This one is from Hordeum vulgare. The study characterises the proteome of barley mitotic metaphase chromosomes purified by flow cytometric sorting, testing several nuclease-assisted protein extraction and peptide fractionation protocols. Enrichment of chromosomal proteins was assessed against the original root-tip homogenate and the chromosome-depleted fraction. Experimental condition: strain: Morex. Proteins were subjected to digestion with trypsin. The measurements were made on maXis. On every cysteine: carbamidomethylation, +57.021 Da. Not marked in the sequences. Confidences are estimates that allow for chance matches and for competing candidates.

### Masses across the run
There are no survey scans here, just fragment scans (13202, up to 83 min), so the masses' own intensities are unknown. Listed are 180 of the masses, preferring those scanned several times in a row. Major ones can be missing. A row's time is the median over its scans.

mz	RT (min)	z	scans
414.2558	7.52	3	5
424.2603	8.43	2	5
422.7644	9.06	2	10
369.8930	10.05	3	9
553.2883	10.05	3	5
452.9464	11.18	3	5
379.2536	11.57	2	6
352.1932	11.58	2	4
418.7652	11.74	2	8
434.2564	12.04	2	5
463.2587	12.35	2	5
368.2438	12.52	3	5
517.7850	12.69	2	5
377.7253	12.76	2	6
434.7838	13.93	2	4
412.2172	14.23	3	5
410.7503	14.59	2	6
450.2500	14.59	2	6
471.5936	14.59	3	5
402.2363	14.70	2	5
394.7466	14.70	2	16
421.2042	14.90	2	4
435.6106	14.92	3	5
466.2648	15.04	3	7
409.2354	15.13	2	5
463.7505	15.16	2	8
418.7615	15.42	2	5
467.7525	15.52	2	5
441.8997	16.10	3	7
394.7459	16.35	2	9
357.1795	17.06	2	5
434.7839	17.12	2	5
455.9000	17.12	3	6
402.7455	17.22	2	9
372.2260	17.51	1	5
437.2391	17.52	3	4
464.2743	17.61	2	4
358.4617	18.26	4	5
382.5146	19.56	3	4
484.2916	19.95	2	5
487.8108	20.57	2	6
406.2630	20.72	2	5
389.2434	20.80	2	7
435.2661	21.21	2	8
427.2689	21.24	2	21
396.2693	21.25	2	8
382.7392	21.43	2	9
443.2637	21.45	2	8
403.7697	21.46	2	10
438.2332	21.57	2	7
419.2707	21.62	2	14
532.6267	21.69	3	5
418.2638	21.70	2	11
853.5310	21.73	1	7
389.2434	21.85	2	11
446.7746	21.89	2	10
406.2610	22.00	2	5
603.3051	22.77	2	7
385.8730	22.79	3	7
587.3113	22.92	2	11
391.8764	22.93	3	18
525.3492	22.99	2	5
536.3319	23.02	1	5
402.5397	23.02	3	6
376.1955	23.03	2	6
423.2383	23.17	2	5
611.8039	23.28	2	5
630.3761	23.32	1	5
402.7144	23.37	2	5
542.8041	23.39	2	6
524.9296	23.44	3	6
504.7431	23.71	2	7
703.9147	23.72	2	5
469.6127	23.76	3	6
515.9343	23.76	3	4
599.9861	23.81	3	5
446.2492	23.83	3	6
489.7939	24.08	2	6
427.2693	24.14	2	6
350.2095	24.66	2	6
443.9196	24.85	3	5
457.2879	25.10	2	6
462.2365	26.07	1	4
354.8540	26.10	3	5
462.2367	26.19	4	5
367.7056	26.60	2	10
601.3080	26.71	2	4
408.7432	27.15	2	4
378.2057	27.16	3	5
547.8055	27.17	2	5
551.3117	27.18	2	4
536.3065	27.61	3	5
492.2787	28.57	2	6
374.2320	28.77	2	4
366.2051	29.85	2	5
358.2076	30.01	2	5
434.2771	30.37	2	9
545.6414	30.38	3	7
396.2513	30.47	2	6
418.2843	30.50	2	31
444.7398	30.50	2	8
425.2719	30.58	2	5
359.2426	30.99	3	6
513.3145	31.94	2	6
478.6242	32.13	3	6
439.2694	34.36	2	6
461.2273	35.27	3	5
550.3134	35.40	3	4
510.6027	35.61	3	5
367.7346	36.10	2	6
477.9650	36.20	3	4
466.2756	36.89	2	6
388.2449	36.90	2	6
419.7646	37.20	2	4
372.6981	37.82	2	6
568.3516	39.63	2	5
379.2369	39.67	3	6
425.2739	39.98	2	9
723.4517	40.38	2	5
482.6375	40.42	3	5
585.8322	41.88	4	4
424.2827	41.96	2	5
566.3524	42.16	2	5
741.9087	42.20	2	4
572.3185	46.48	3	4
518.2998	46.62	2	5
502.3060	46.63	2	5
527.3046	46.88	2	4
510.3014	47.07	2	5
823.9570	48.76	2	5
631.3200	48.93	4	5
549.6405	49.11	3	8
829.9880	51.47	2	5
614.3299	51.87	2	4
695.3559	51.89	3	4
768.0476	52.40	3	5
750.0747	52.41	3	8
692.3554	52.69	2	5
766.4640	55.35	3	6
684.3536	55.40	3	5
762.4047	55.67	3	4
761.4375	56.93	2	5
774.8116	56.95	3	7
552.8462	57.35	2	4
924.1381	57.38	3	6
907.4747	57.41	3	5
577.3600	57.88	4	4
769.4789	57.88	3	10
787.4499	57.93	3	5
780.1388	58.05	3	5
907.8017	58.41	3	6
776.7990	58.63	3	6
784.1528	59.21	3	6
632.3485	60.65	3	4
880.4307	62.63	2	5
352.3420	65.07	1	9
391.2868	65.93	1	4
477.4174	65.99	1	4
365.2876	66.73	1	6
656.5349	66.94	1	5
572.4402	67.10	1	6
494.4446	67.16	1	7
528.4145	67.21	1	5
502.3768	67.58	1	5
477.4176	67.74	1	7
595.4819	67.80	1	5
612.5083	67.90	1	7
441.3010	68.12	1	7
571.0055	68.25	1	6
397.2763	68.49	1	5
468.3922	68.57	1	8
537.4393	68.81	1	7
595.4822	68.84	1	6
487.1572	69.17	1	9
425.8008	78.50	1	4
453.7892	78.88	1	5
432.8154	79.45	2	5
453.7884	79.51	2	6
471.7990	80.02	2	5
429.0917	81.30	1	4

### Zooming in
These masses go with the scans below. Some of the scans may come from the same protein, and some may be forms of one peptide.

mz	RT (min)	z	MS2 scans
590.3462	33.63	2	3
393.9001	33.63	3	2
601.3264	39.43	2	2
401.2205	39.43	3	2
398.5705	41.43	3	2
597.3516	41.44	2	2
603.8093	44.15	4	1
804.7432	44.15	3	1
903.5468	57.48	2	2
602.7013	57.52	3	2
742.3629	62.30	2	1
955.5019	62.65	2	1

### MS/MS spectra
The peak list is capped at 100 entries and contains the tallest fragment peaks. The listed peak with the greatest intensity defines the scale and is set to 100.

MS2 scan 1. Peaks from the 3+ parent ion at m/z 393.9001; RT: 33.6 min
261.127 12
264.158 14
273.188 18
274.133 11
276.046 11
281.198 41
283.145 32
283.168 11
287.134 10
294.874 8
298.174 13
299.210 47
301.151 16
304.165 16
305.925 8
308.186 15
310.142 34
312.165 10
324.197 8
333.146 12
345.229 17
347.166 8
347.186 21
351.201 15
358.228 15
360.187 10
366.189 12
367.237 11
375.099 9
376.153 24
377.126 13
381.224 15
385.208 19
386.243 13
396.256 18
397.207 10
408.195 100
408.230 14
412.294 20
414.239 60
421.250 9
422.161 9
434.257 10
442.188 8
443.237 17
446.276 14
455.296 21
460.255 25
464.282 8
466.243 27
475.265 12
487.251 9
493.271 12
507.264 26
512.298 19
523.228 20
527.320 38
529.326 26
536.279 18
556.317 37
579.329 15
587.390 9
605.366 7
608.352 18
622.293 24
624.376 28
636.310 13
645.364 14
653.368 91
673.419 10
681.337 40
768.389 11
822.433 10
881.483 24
Peak labels:
281.198 → b3-H2O
299.210 → b3
376.153 → int. DPY
408.195 → int. PYF
412.294 → b4
414.239 → int. GKID
507.264 → int. PYFV
527.320 → b5
556.317 → y4
624.376 → b6
653.368 → y5
768.389 → y6
881.483 → y7
Peptide call: LGKIDPYFVK
Conf.: 0.90
Runners-up: none in contention
Source protein: UDP-arabinopyranose mutase (LOC123444476, A0A8I6XPB5)

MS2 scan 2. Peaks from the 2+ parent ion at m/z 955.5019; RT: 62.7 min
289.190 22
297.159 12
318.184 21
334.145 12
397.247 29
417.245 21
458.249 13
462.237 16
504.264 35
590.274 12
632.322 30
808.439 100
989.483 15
Peak labels:
289.190 → y3
318.184 → b3
417.245 → y4
504.264 → b4
632.322 → b5
808.439 → y7
989.483 → b8
Peptide call: GIFWQEDIIPFFQAAK
Conf.: 0.90
Runners-up: none in contention
Source protein: UDP-arabinopyranose mutase (LOC123444476, A0A8I6XPB5)

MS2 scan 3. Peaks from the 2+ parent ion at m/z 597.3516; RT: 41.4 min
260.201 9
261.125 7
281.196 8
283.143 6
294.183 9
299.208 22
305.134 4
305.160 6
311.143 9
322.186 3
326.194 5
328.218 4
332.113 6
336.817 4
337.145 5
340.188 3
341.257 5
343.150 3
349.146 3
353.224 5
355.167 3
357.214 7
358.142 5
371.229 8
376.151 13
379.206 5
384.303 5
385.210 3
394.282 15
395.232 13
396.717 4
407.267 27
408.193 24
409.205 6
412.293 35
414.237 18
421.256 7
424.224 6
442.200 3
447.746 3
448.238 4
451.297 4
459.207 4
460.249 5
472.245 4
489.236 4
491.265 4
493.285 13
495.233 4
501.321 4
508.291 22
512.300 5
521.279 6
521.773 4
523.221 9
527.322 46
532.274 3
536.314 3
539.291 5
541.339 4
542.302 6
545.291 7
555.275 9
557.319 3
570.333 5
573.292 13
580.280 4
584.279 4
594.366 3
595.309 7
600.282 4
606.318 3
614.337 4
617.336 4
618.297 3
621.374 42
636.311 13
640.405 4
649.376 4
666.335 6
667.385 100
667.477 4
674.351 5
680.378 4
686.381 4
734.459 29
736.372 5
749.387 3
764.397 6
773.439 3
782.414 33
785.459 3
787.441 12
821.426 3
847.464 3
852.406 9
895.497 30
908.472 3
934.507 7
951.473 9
Peak labels:
260.201 → y2
281.196 → b3-H2O
299.208 → b3
357.214 → int. KID
376.151 → int. DPY
394.282 → b4-H2O
407.267 → y3
408.193 → int. PYF
412.293 → b4
414.237 → int. GKID
424.224 → int. YFL
489.236 → int. IDPY
512.300 → y8^2
521.279 → int. PYFL
523.221 → int. DPYF
527.322 → b5
570.333 → y4
667.385 → y5
764.397 → y6-H2O
782.414 → y6
787.441 → b7
895.497 → y7
934.507 → b8
Peptide call: LGKIDPYFLK
Conf.: 0.90
Runners-up: none in contention
Source protein: a variant or close relative of UDP-arabinopyranose mutase (LOC123444476, A0A8I6XPB5)
Likely also present: SDEKLLSVFR (2+, m/z 597.34): b3 332.113, y3 421.256, y4 508.291, b5 573.292, y5 621.374, b6 686.381, y6 734.459

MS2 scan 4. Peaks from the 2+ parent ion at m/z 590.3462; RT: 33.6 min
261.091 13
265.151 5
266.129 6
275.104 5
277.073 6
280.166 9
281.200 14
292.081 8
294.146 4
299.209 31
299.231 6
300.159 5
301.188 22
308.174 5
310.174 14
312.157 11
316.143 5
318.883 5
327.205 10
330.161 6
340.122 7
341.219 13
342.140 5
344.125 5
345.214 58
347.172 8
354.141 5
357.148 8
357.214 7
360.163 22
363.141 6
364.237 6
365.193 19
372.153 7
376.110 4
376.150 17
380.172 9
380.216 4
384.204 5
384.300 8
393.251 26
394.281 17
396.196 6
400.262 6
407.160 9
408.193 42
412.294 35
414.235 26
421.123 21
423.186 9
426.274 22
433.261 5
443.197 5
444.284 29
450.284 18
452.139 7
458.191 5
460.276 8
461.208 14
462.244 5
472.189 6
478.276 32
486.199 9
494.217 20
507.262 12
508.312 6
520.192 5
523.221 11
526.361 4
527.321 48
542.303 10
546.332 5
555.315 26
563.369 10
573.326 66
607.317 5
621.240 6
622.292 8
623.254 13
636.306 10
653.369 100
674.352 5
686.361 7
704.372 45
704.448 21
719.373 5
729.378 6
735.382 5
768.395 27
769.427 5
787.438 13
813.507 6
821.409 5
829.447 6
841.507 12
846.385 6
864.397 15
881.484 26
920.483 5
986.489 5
The same neutral mass as scan 1, at another charge and at about the same time. The peaks in common include that scan's b3, b4, b5, y5, y6 and y7.
Peak labels:
281.200 → b3-H2O
299.209 → b3
357.214 → int. KID
376.150 → int. DPY
384.300 → a4
393.251 → y3
394.281 → b4-H2O
408.193 → int. PYF
412.294 → b4
414.235 → int. GKID
507.262 → int. PYFV
523.221 → int. DPYF
527.321 → b5
653.369 → y5
768.395 → y6
769.427 → b7-H2O
787.438 → b7
881.484 → y7
Peptide call: LGKIDPYFVK
Conf.: 0.90
Runners-up: none in contention
Source protein: UDP-arabinopyranose mutase (LOC123444476, A0A8I6XPB5)

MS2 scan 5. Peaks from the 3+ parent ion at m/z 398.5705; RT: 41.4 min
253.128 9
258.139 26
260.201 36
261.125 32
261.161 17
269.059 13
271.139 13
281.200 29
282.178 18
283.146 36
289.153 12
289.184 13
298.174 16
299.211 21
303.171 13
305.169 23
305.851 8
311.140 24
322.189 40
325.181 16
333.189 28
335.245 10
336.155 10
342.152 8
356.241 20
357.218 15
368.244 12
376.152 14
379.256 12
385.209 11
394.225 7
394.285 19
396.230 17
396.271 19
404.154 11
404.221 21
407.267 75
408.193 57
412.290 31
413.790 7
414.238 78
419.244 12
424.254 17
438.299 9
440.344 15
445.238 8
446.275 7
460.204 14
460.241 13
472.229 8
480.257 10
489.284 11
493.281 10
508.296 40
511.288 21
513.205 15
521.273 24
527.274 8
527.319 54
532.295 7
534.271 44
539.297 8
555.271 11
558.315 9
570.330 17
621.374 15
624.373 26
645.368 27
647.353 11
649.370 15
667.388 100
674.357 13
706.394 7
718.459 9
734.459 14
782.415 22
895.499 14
Same neutral mass as scan 3, in a different charge state and at about the same time. Recurring here: scan 3's b4, b5, y2, y3, y4, y5, y6 and y7.
Peak labels:
260.201 → y2
281.200 → b3-H2O
282.178 → b3-NH3
299.211 → b3
357.218 → int. KID
376.152 → int. DPY
385.209 → b7-H2O^2
394.225 → b7^2
394.285 → b4-H2O
407.267 → y3
408.193 → int. PYF
412.290 → b4
414.238 → int. GKID
527.319 → b5
532.295 → y9-NH3^2
570.330 → y4
624.373 → b6
667.388 → y5
782.415 → y6
895.499 → y7
Peptide call: LGKIDPYFLK
Conf.: 0.99
Runners-up: none in contention
Source protein: a variant or close relative of UDP-arabinopyranose mutase (LOC123444476, A0A8I6XPB5)

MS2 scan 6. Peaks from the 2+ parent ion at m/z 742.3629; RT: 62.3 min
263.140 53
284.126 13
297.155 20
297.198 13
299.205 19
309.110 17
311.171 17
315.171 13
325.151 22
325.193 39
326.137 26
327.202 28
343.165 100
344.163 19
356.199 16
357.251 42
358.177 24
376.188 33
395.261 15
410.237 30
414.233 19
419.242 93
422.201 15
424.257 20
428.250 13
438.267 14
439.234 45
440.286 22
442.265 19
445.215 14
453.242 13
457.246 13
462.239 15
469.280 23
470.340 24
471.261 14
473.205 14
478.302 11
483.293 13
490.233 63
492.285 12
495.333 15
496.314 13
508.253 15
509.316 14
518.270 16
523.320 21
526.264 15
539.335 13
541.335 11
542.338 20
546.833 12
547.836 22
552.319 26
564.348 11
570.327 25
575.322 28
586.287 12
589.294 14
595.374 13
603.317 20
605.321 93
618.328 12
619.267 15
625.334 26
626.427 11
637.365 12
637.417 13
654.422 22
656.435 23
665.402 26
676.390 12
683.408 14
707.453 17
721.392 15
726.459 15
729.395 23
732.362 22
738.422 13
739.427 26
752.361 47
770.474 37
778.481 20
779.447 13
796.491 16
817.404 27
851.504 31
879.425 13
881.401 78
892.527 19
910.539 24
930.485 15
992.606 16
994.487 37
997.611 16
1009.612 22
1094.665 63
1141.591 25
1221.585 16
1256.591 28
Peak labels:
263.140 → y2
315.171 → a3
325.151 → b3-H2O
326.137 → b3-NH3
343.165 → b3
376.188 → int. LDF
419.242 → y3
462.239 → a4
473.205 → b4-NH3
490.233 → b4
575.322 → a5
586.287 → b5-NH3
603.317 → b5
605.321 → y4
619.267 → int. EM(+15.99)WR
732.362 → b6
752.361 → y5
817.404 → y6-CH4SO
881.401 → y6
930.485 → y7-CH4SO
994.487 → y7
1221.585 → b9
1256.591 → y9
Peptide call: NLDFLEM(+15.99)WRPF
Conf.: 0.99
Runners-up: none in contention
Source protein: UDP-arabinopyranose mutase (LOC123444476, A0A8I6XPB5)

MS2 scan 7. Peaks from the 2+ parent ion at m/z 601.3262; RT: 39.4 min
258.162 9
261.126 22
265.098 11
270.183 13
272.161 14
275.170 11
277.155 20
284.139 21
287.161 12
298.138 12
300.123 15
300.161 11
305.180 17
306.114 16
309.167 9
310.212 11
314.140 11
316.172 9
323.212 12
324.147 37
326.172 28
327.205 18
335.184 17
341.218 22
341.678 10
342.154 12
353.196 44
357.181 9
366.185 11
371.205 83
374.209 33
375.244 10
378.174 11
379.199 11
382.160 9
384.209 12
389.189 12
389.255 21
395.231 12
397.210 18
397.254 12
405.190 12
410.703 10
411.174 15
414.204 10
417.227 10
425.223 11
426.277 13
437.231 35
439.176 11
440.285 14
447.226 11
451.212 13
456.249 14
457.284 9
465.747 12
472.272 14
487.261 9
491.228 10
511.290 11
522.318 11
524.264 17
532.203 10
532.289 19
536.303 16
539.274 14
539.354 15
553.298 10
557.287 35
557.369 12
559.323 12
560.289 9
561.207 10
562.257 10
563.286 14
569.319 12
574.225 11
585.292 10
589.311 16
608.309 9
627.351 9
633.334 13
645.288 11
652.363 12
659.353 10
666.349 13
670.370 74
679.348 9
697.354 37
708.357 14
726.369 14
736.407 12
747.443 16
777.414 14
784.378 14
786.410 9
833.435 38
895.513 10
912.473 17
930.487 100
Peak labels:
272.161 → b3
353.196 → y3-H2O
371.205 → y3
374.209 → int. LPY
437.231 → int. LWH
465.747 → y7^2
524.264 → int. LWHS
539.274 → y4-H2O
557.287 → y4
560.289 → int. PYLW
627.351 → b6-H2O
652.363 → y5-H2O
670.370 → y5
697.354 → int. PYLWH
784.378 → int. PYLWHS
833.435 → y6
912.473 → y7-H2O
930.487 → y7
Peptide call: TGLPYLWHSK
Conf.: 0.50
Runners-up: TGLPYIWHSK, 0.50
The I/L forms fit the peaks equally well.
Source protein: UDP-arabinopyranose mutase (LOC123444476, A0A8I6XPB5)

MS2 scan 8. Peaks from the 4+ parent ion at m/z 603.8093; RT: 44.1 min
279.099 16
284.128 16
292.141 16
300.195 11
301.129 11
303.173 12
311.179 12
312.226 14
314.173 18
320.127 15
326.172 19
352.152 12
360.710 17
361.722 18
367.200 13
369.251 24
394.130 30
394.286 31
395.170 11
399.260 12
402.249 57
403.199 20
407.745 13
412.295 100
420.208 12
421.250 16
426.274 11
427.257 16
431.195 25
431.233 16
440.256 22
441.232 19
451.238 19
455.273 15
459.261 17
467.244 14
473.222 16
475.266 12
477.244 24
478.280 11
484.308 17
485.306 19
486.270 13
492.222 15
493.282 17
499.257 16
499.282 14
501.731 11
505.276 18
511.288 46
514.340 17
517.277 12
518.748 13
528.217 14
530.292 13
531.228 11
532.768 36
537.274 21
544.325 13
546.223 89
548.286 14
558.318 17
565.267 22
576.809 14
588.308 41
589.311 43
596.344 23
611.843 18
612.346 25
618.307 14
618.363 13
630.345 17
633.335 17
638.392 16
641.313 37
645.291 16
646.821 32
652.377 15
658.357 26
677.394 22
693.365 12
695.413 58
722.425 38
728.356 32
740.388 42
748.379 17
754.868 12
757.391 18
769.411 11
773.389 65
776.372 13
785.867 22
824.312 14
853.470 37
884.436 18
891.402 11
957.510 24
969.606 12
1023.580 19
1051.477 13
Peak labels:
284.128 → int. PEG
320.127 → int. GFD
326.172 → int. VPE
394.130 → int. DYD
394.286 → b4-H2O
402.249 → y3
412.295 → b4
431.195 → int. PEGF
451.238 → y7^2
517.277 → y4
532.768 → y8^2
546.223 → int. PEGFD
589.311 → y9^2
618.307 → b11^2
638.392 → b6
646.821 → y10^2
695.413 → b7
728.356 → y11^2
769.411 → y6-H2O
785.867 → y12^2
884.436 → y7-NH3
957.510 → b9
Peptide call: AIKVPEGFDYDLYNRNDINR
Conf.: 0.99
Runners-up: none in contention
Source protein: a variant or close relative of UDP-arabinopyranose mutase (LOC123444476, A0A8I6XPB5)

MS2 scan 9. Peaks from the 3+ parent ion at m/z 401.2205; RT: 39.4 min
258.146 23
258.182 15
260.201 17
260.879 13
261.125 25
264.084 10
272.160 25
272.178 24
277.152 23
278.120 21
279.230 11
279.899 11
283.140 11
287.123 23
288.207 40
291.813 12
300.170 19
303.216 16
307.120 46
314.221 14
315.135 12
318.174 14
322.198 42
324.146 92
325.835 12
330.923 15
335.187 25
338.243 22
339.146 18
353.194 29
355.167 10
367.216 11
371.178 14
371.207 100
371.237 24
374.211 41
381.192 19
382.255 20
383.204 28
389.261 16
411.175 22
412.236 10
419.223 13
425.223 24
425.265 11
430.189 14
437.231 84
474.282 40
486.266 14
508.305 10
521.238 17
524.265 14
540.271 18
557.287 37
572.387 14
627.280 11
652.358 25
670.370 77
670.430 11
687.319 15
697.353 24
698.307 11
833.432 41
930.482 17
Peak labels:
272.160 → b3
353.194 → y3-H2O
371.207 → y3
374.211 → int. LPY
437.231 → int. LWH
524.265 → int. LWHS
557.287 → y4
652.358 → y5-H2O
670.370 → y5
697.353 → int. PYLWH
833.432 → y6
930.482 → y7
Peptide call: TGLPYLWHSK
Conf.: 0.50
Runners-up: TGLPYIWHSK, 0.50
The I/L forms fit the peaks equally well.
Source protein: UDP-arabinopyranose mutase (LOC123444476, A0A8I6XPB5)

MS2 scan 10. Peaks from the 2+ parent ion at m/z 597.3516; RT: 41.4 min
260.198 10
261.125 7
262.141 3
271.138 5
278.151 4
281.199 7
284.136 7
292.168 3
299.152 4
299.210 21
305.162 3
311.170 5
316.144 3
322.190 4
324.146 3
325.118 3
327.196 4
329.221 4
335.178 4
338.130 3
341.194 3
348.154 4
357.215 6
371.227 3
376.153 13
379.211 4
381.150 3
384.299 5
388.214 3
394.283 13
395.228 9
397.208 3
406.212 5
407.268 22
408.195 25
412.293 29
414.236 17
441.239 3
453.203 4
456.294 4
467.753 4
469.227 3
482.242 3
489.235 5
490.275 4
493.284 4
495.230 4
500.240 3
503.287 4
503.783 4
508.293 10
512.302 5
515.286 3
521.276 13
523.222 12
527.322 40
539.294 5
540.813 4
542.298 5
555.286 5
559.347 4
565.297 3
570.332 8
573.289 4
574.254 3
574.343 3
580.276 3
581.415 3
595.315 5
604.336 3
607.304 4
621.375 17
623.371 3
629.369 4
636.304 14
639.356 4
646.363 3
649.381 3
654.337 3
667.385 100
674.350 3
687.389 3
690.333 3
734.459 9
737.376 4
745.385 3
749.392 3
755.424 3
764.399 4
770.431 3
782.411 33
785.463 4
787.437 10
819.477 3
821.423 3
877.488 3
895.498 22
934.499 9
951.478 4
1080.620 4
Same precursor as scan 3 and at about the same time. The peaks in common include that scan's b8, y2, y3, y4, y5, y6, y7 and y8^2.
Peak labels:
260.198 → y2
261.125 → int. PY
281.199 → b3-H2O
299.210 → b3
357.215 → int. KID
376.153 → int. DPY
384.299 → a4
394.283 → b4-H2O
407.268 → y3
408.195 → int. PYF
412.293 → b4
414.236 → int. GKID
467.753 → b8^2
489.235 → int. IDPY
503.287 → y8-H2O^2
503.783 → y8-NH3^2
512.302 → y8^2
515.286 → b9-H2O^2
521.276 → int. PYFL
523.222 → int. DPYF
527.322 → b5
540.813 → y9^2
570.332 → y4
667.385 → y5
764.399 → y6-H2O
782.411 → y6
787.437 → b7
877.488 → y7-H2O
895.498 → y7
934.499 → b8
1080.620 → y9
Peptide call: LGKIDPYFLK
Conf.: 0.90
Runners-up: none in contention
Source protein: a variant or close relative of UDP-arabinopyranose mutase (LOC123444476, A0A8I6XPB5)
Likely also present: SDEKLLSVFR (2+, m/z 597.34): y2 322.190, y4 508.293, b5 573.289, y5 621.375, y6 734.459

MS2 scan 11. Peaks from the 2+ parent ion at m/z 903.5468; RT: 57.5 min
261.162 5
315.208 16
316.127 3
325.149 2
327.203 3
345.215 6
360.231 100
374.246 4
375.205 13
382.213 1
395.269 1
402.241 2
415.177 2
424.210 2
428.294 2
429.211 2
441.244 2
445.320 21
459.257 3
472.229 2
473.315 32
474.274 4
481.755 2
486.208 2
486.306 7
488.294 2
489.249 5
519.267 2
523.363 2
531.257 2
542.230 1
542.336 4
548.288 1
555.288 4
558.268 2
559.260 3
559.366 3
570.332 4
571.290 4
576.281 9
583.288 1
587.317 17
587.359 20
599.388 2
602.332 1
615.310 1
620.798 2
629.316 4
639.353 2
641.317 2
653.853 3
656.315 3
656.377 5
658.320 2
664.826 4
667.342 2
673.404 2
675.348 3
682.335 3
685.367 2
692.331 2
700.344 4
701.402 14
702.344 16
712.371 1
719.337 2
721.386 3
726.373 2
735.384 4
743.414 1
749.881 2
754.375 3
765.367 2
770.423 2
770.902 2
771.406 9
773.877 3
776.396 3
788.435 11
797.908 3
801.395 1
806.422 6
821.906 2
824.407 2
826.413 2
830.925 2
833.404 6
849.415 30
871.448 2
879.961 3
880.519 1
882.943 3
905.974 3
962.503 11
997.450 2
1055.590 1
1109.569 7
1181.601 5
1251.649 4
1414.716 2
Peak labels:
395.269 → b4
486.306 → y4
523.363 → b5
599.388 → y5
880.519 → b8
Peptide call: APLLKDELDIVIPTIR
Conf.: 0.90
Runners-up: none in contention
Source protein: UDP-arabinopyranose mutase (LOC123444476, A0A8I6XPB5)

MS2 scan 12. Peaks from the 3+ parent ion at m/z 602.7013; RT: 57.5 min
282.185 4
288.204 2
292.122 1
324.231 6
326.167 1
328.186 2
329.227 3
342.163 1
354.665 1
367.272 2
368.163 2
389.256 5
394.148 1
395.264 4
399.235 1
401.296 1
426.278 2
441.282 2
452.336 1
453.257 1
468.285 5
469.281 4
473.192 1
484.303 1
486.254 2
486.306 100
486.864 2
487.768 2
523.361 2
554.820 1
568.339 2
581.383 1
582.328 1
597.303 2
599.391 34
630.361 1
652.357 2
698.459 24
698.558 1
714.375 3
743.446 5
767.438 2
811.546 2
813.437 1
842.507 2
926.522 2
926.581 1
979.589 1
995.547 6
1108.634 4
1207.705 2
The same neutral mass as scan 11, in a different charge state and at about the same time. The peaks in common include scan 11's b4, b5, y4 and y5.
Peak labels:
282.185 → b3
288.204 → y2
324.231 → int. PLL
328.186 → int. DIV
367.272 → a4
389.256 → y3
395.264 → b4
469.281 → y4-NH3
473.192 → int. DELD
486.306 → y4
523.361 → b5
554.820 → b10^2
581.383 → y5-H2O
599.391 → y5
698.459 → y6
767.438 → b7
811.546 → y7
926.581 → y8
995.547 → b9
1108.634 → b10
1207.705 → b11
Peptide call: APLLKDELDIVIPTIR
Conf.: 0.99
Runners-up: none in contention
Source protein: UDP-arabinopyranose mutase (LOC123444476, A0A8I6XPB5)

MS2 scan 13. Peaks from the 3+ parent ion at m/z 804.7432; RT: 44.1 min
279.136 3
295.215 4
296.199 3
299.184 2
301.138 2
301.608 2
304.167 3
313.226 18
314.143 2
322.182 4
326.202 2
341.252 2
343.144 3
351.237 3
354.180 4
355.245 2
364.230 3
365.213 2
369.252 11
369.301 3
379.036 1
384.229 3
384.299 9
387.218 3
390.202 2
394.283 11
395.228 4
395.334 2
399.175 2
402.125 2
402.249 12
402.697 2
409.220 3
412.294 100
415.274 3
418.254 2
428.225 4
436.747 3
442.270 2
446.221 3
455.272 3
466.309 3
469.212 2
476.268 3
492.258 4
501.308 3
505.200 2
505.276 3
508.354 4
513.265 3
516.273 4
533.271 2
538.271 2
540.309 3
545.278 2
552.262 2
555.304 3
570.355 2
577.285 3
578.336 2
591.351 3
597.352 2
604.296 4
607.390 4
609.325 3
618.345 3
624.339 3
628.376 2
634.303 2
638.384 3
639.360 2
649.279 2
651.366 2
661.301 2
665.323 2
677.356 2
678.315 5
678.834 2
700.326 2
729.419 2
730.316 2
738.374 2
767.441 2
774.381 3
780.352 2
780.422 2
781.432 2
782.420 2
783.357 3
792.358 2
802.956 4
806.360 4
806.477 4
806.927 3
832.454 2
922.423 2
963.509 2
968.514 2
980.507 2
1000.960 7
Peak labels:
295.215 → b3-H2O
296.199 → b3-NH3
313.226 → b3
384.299 → a4
394.283 → b4-H2O
402.249 → y3
412.294 → b4
1000.960 → y16^2
Peptide call: AIKVPEGFDYDLYNRNDINR
Conf.: 0.60
Runners-up: none in contention
Source protein: a variant or close relative of UDP-arabinopyranose mutase (LOC123444476, A0A8I6XPB5), if the peptide is right

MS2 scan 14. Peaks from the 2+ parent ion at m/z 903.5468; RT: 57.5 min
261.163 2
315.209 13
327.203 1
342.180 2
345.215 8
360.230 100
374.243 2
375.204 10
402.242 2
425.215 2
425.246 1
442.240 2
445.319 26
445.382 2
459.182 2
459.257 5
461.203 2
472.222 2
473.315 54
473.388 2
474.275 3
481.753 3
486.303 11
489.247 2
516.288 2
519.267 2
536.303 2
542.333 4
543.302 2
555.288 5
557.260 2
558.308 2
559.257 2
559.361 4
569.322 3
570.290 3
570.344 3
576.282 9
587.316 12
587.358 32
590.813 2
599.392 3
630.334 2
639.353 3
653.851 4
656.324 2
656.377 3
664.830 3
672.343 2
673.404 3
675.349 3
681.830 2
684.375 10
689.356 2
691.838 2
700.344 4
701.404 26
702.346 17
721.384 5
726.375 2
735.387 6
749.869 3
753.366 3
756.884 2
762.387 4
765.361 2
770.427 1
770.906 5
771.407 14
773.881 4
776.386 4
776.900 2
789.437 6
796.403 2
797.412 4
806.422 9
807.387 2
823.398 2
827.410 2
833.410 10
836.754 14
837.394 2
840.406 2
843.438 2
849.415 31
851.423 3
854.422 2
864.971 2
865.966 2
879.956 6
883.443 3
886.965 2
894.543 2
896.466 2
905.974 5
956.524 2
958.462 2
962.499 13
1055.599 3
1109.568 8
Peak labels:
486.303 → y4
599.392 → y5
894.543 → precursor-H2O^2
Peptide call: APLLKDELDIVIPTIR
Conf.: 0.60
Runners-up: none in contention
Source protein: UDP-arabinopyranose mutase (LOC123444476, A0A8I6XPB5), if the peptide is right

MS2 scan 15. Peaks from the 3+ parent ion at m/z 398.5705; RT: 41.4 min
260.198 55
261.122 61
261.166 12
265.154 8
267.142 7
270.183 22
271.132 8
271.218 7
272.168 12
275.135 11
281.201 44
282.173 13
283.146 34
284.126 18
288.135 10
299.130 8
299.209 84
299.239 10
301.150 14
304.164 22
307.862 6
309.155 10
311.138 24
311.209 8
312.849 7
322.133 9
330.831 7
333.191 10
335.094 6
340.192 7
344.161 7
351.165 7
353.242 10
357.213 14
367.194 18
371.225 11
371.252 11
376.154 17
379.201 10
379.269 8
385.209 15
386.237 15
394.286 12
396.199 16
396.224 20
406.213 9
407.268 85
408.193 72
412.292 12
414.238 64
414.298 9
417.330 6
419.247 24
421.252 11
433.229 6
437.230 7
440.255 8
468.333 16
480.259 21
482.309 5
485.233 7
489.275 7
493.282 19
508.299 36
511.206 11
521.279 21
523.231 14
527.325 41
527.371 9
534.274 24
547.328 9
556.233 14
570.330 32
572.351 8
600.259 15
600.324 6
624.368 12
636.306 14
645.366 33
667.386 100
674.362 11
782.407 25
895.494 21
The same precursor as scan 5 and at about the same time. Recurring here: that scan's b5, b6, y2, y3, y4, y5, y6 and y7.
Peak labels:
260.198 → y2
271.218 → a3
281.201 → b3-H2O
299.209 → b3
357.213 → int. KID
376.154 → int. DPY
394.286 → b4-H2O
407.268 → y3
408.193 → int. PYF
412.292 → b4
414.238 → int. GKID
521.279 → int. PYFL
527.325 → b5
570.330 → y4
624.368 → b6
667.386 → y5
782.407 → y6
895.494 → y7
Peptide call: LGKIDPYFLK
Conf.: 0.99
Runners-up: none in contention
Source protein: a variant or close relative of UDP-arabinopyranose mutase (LOC123444476, A0A8I6XPB5)

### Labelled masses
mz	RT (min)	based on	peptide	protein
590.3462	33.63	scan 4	LGKIDPYFVK	UDP-arabinopyranose mutase (A0A8I6XPB5)
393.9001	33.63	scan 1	LGKIDPYFVK	UDP-arabinopyranose mutase (A0A8I6XPB5)
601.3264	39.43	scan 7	TGLPYLWHSK (I or L uncertain)	UDP-arabinopyranose mutase (A0A8I6XPB5)
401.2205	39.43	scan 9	TGLPYLWHSK (I or L uncertain)	UDP-arabinopyranose mutase (A0A8I6XPB5)
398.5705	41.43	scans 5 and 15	LGKIDPYFLK	a variant or close relative of UDP-arabinopyranose mutase (A0A8I6XPB5)
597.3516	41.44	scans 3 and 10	LGKIDPYFLK	a variant or close relative of UDP-arabinopyranose mutase (A0A8I6XPB5)
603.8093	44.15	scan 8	AIKVPEGFDYDLYNRNDINR	a variant or close relative of UDP-arabinopyranose mutase (A0A8I6XPB5)
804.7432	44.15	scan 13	AIKVPEGFDYDLYNRNDINR (uncertain)	a variant or close relative of UDP-arabinopyranose mutase (A0A8I6XPB5), if the peptide is right
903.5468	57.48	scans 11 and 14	APLLKDELDIVIPTIR	UDP-arabinopyranose mutase (A0A8I6XPB5)
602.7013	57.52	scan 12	APLLKDELDIVIPTIR	UDP-arabinopyranose mutase (A0A8I6XPB5)
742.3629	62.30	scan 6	NLDFLEM(+15.99)WRPF	UDP-arabinopyranose mutase (A0A8I6XPB5)
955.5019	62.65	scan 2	GIFWQEDIIPFFQAAK	UDP-arabinopyranose mutase (A0A8I6XPB5)

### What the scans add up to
- Scans 1, 2, 3, 4, 5, 6, 7, 8, 9, 10, 11, 12 and 15: 7 peptides of UDP-arabinopyranose mutase (LOC123444476, A0A8I6XPB5) or of its close relatives. Scans 13 and 14 may belong here too.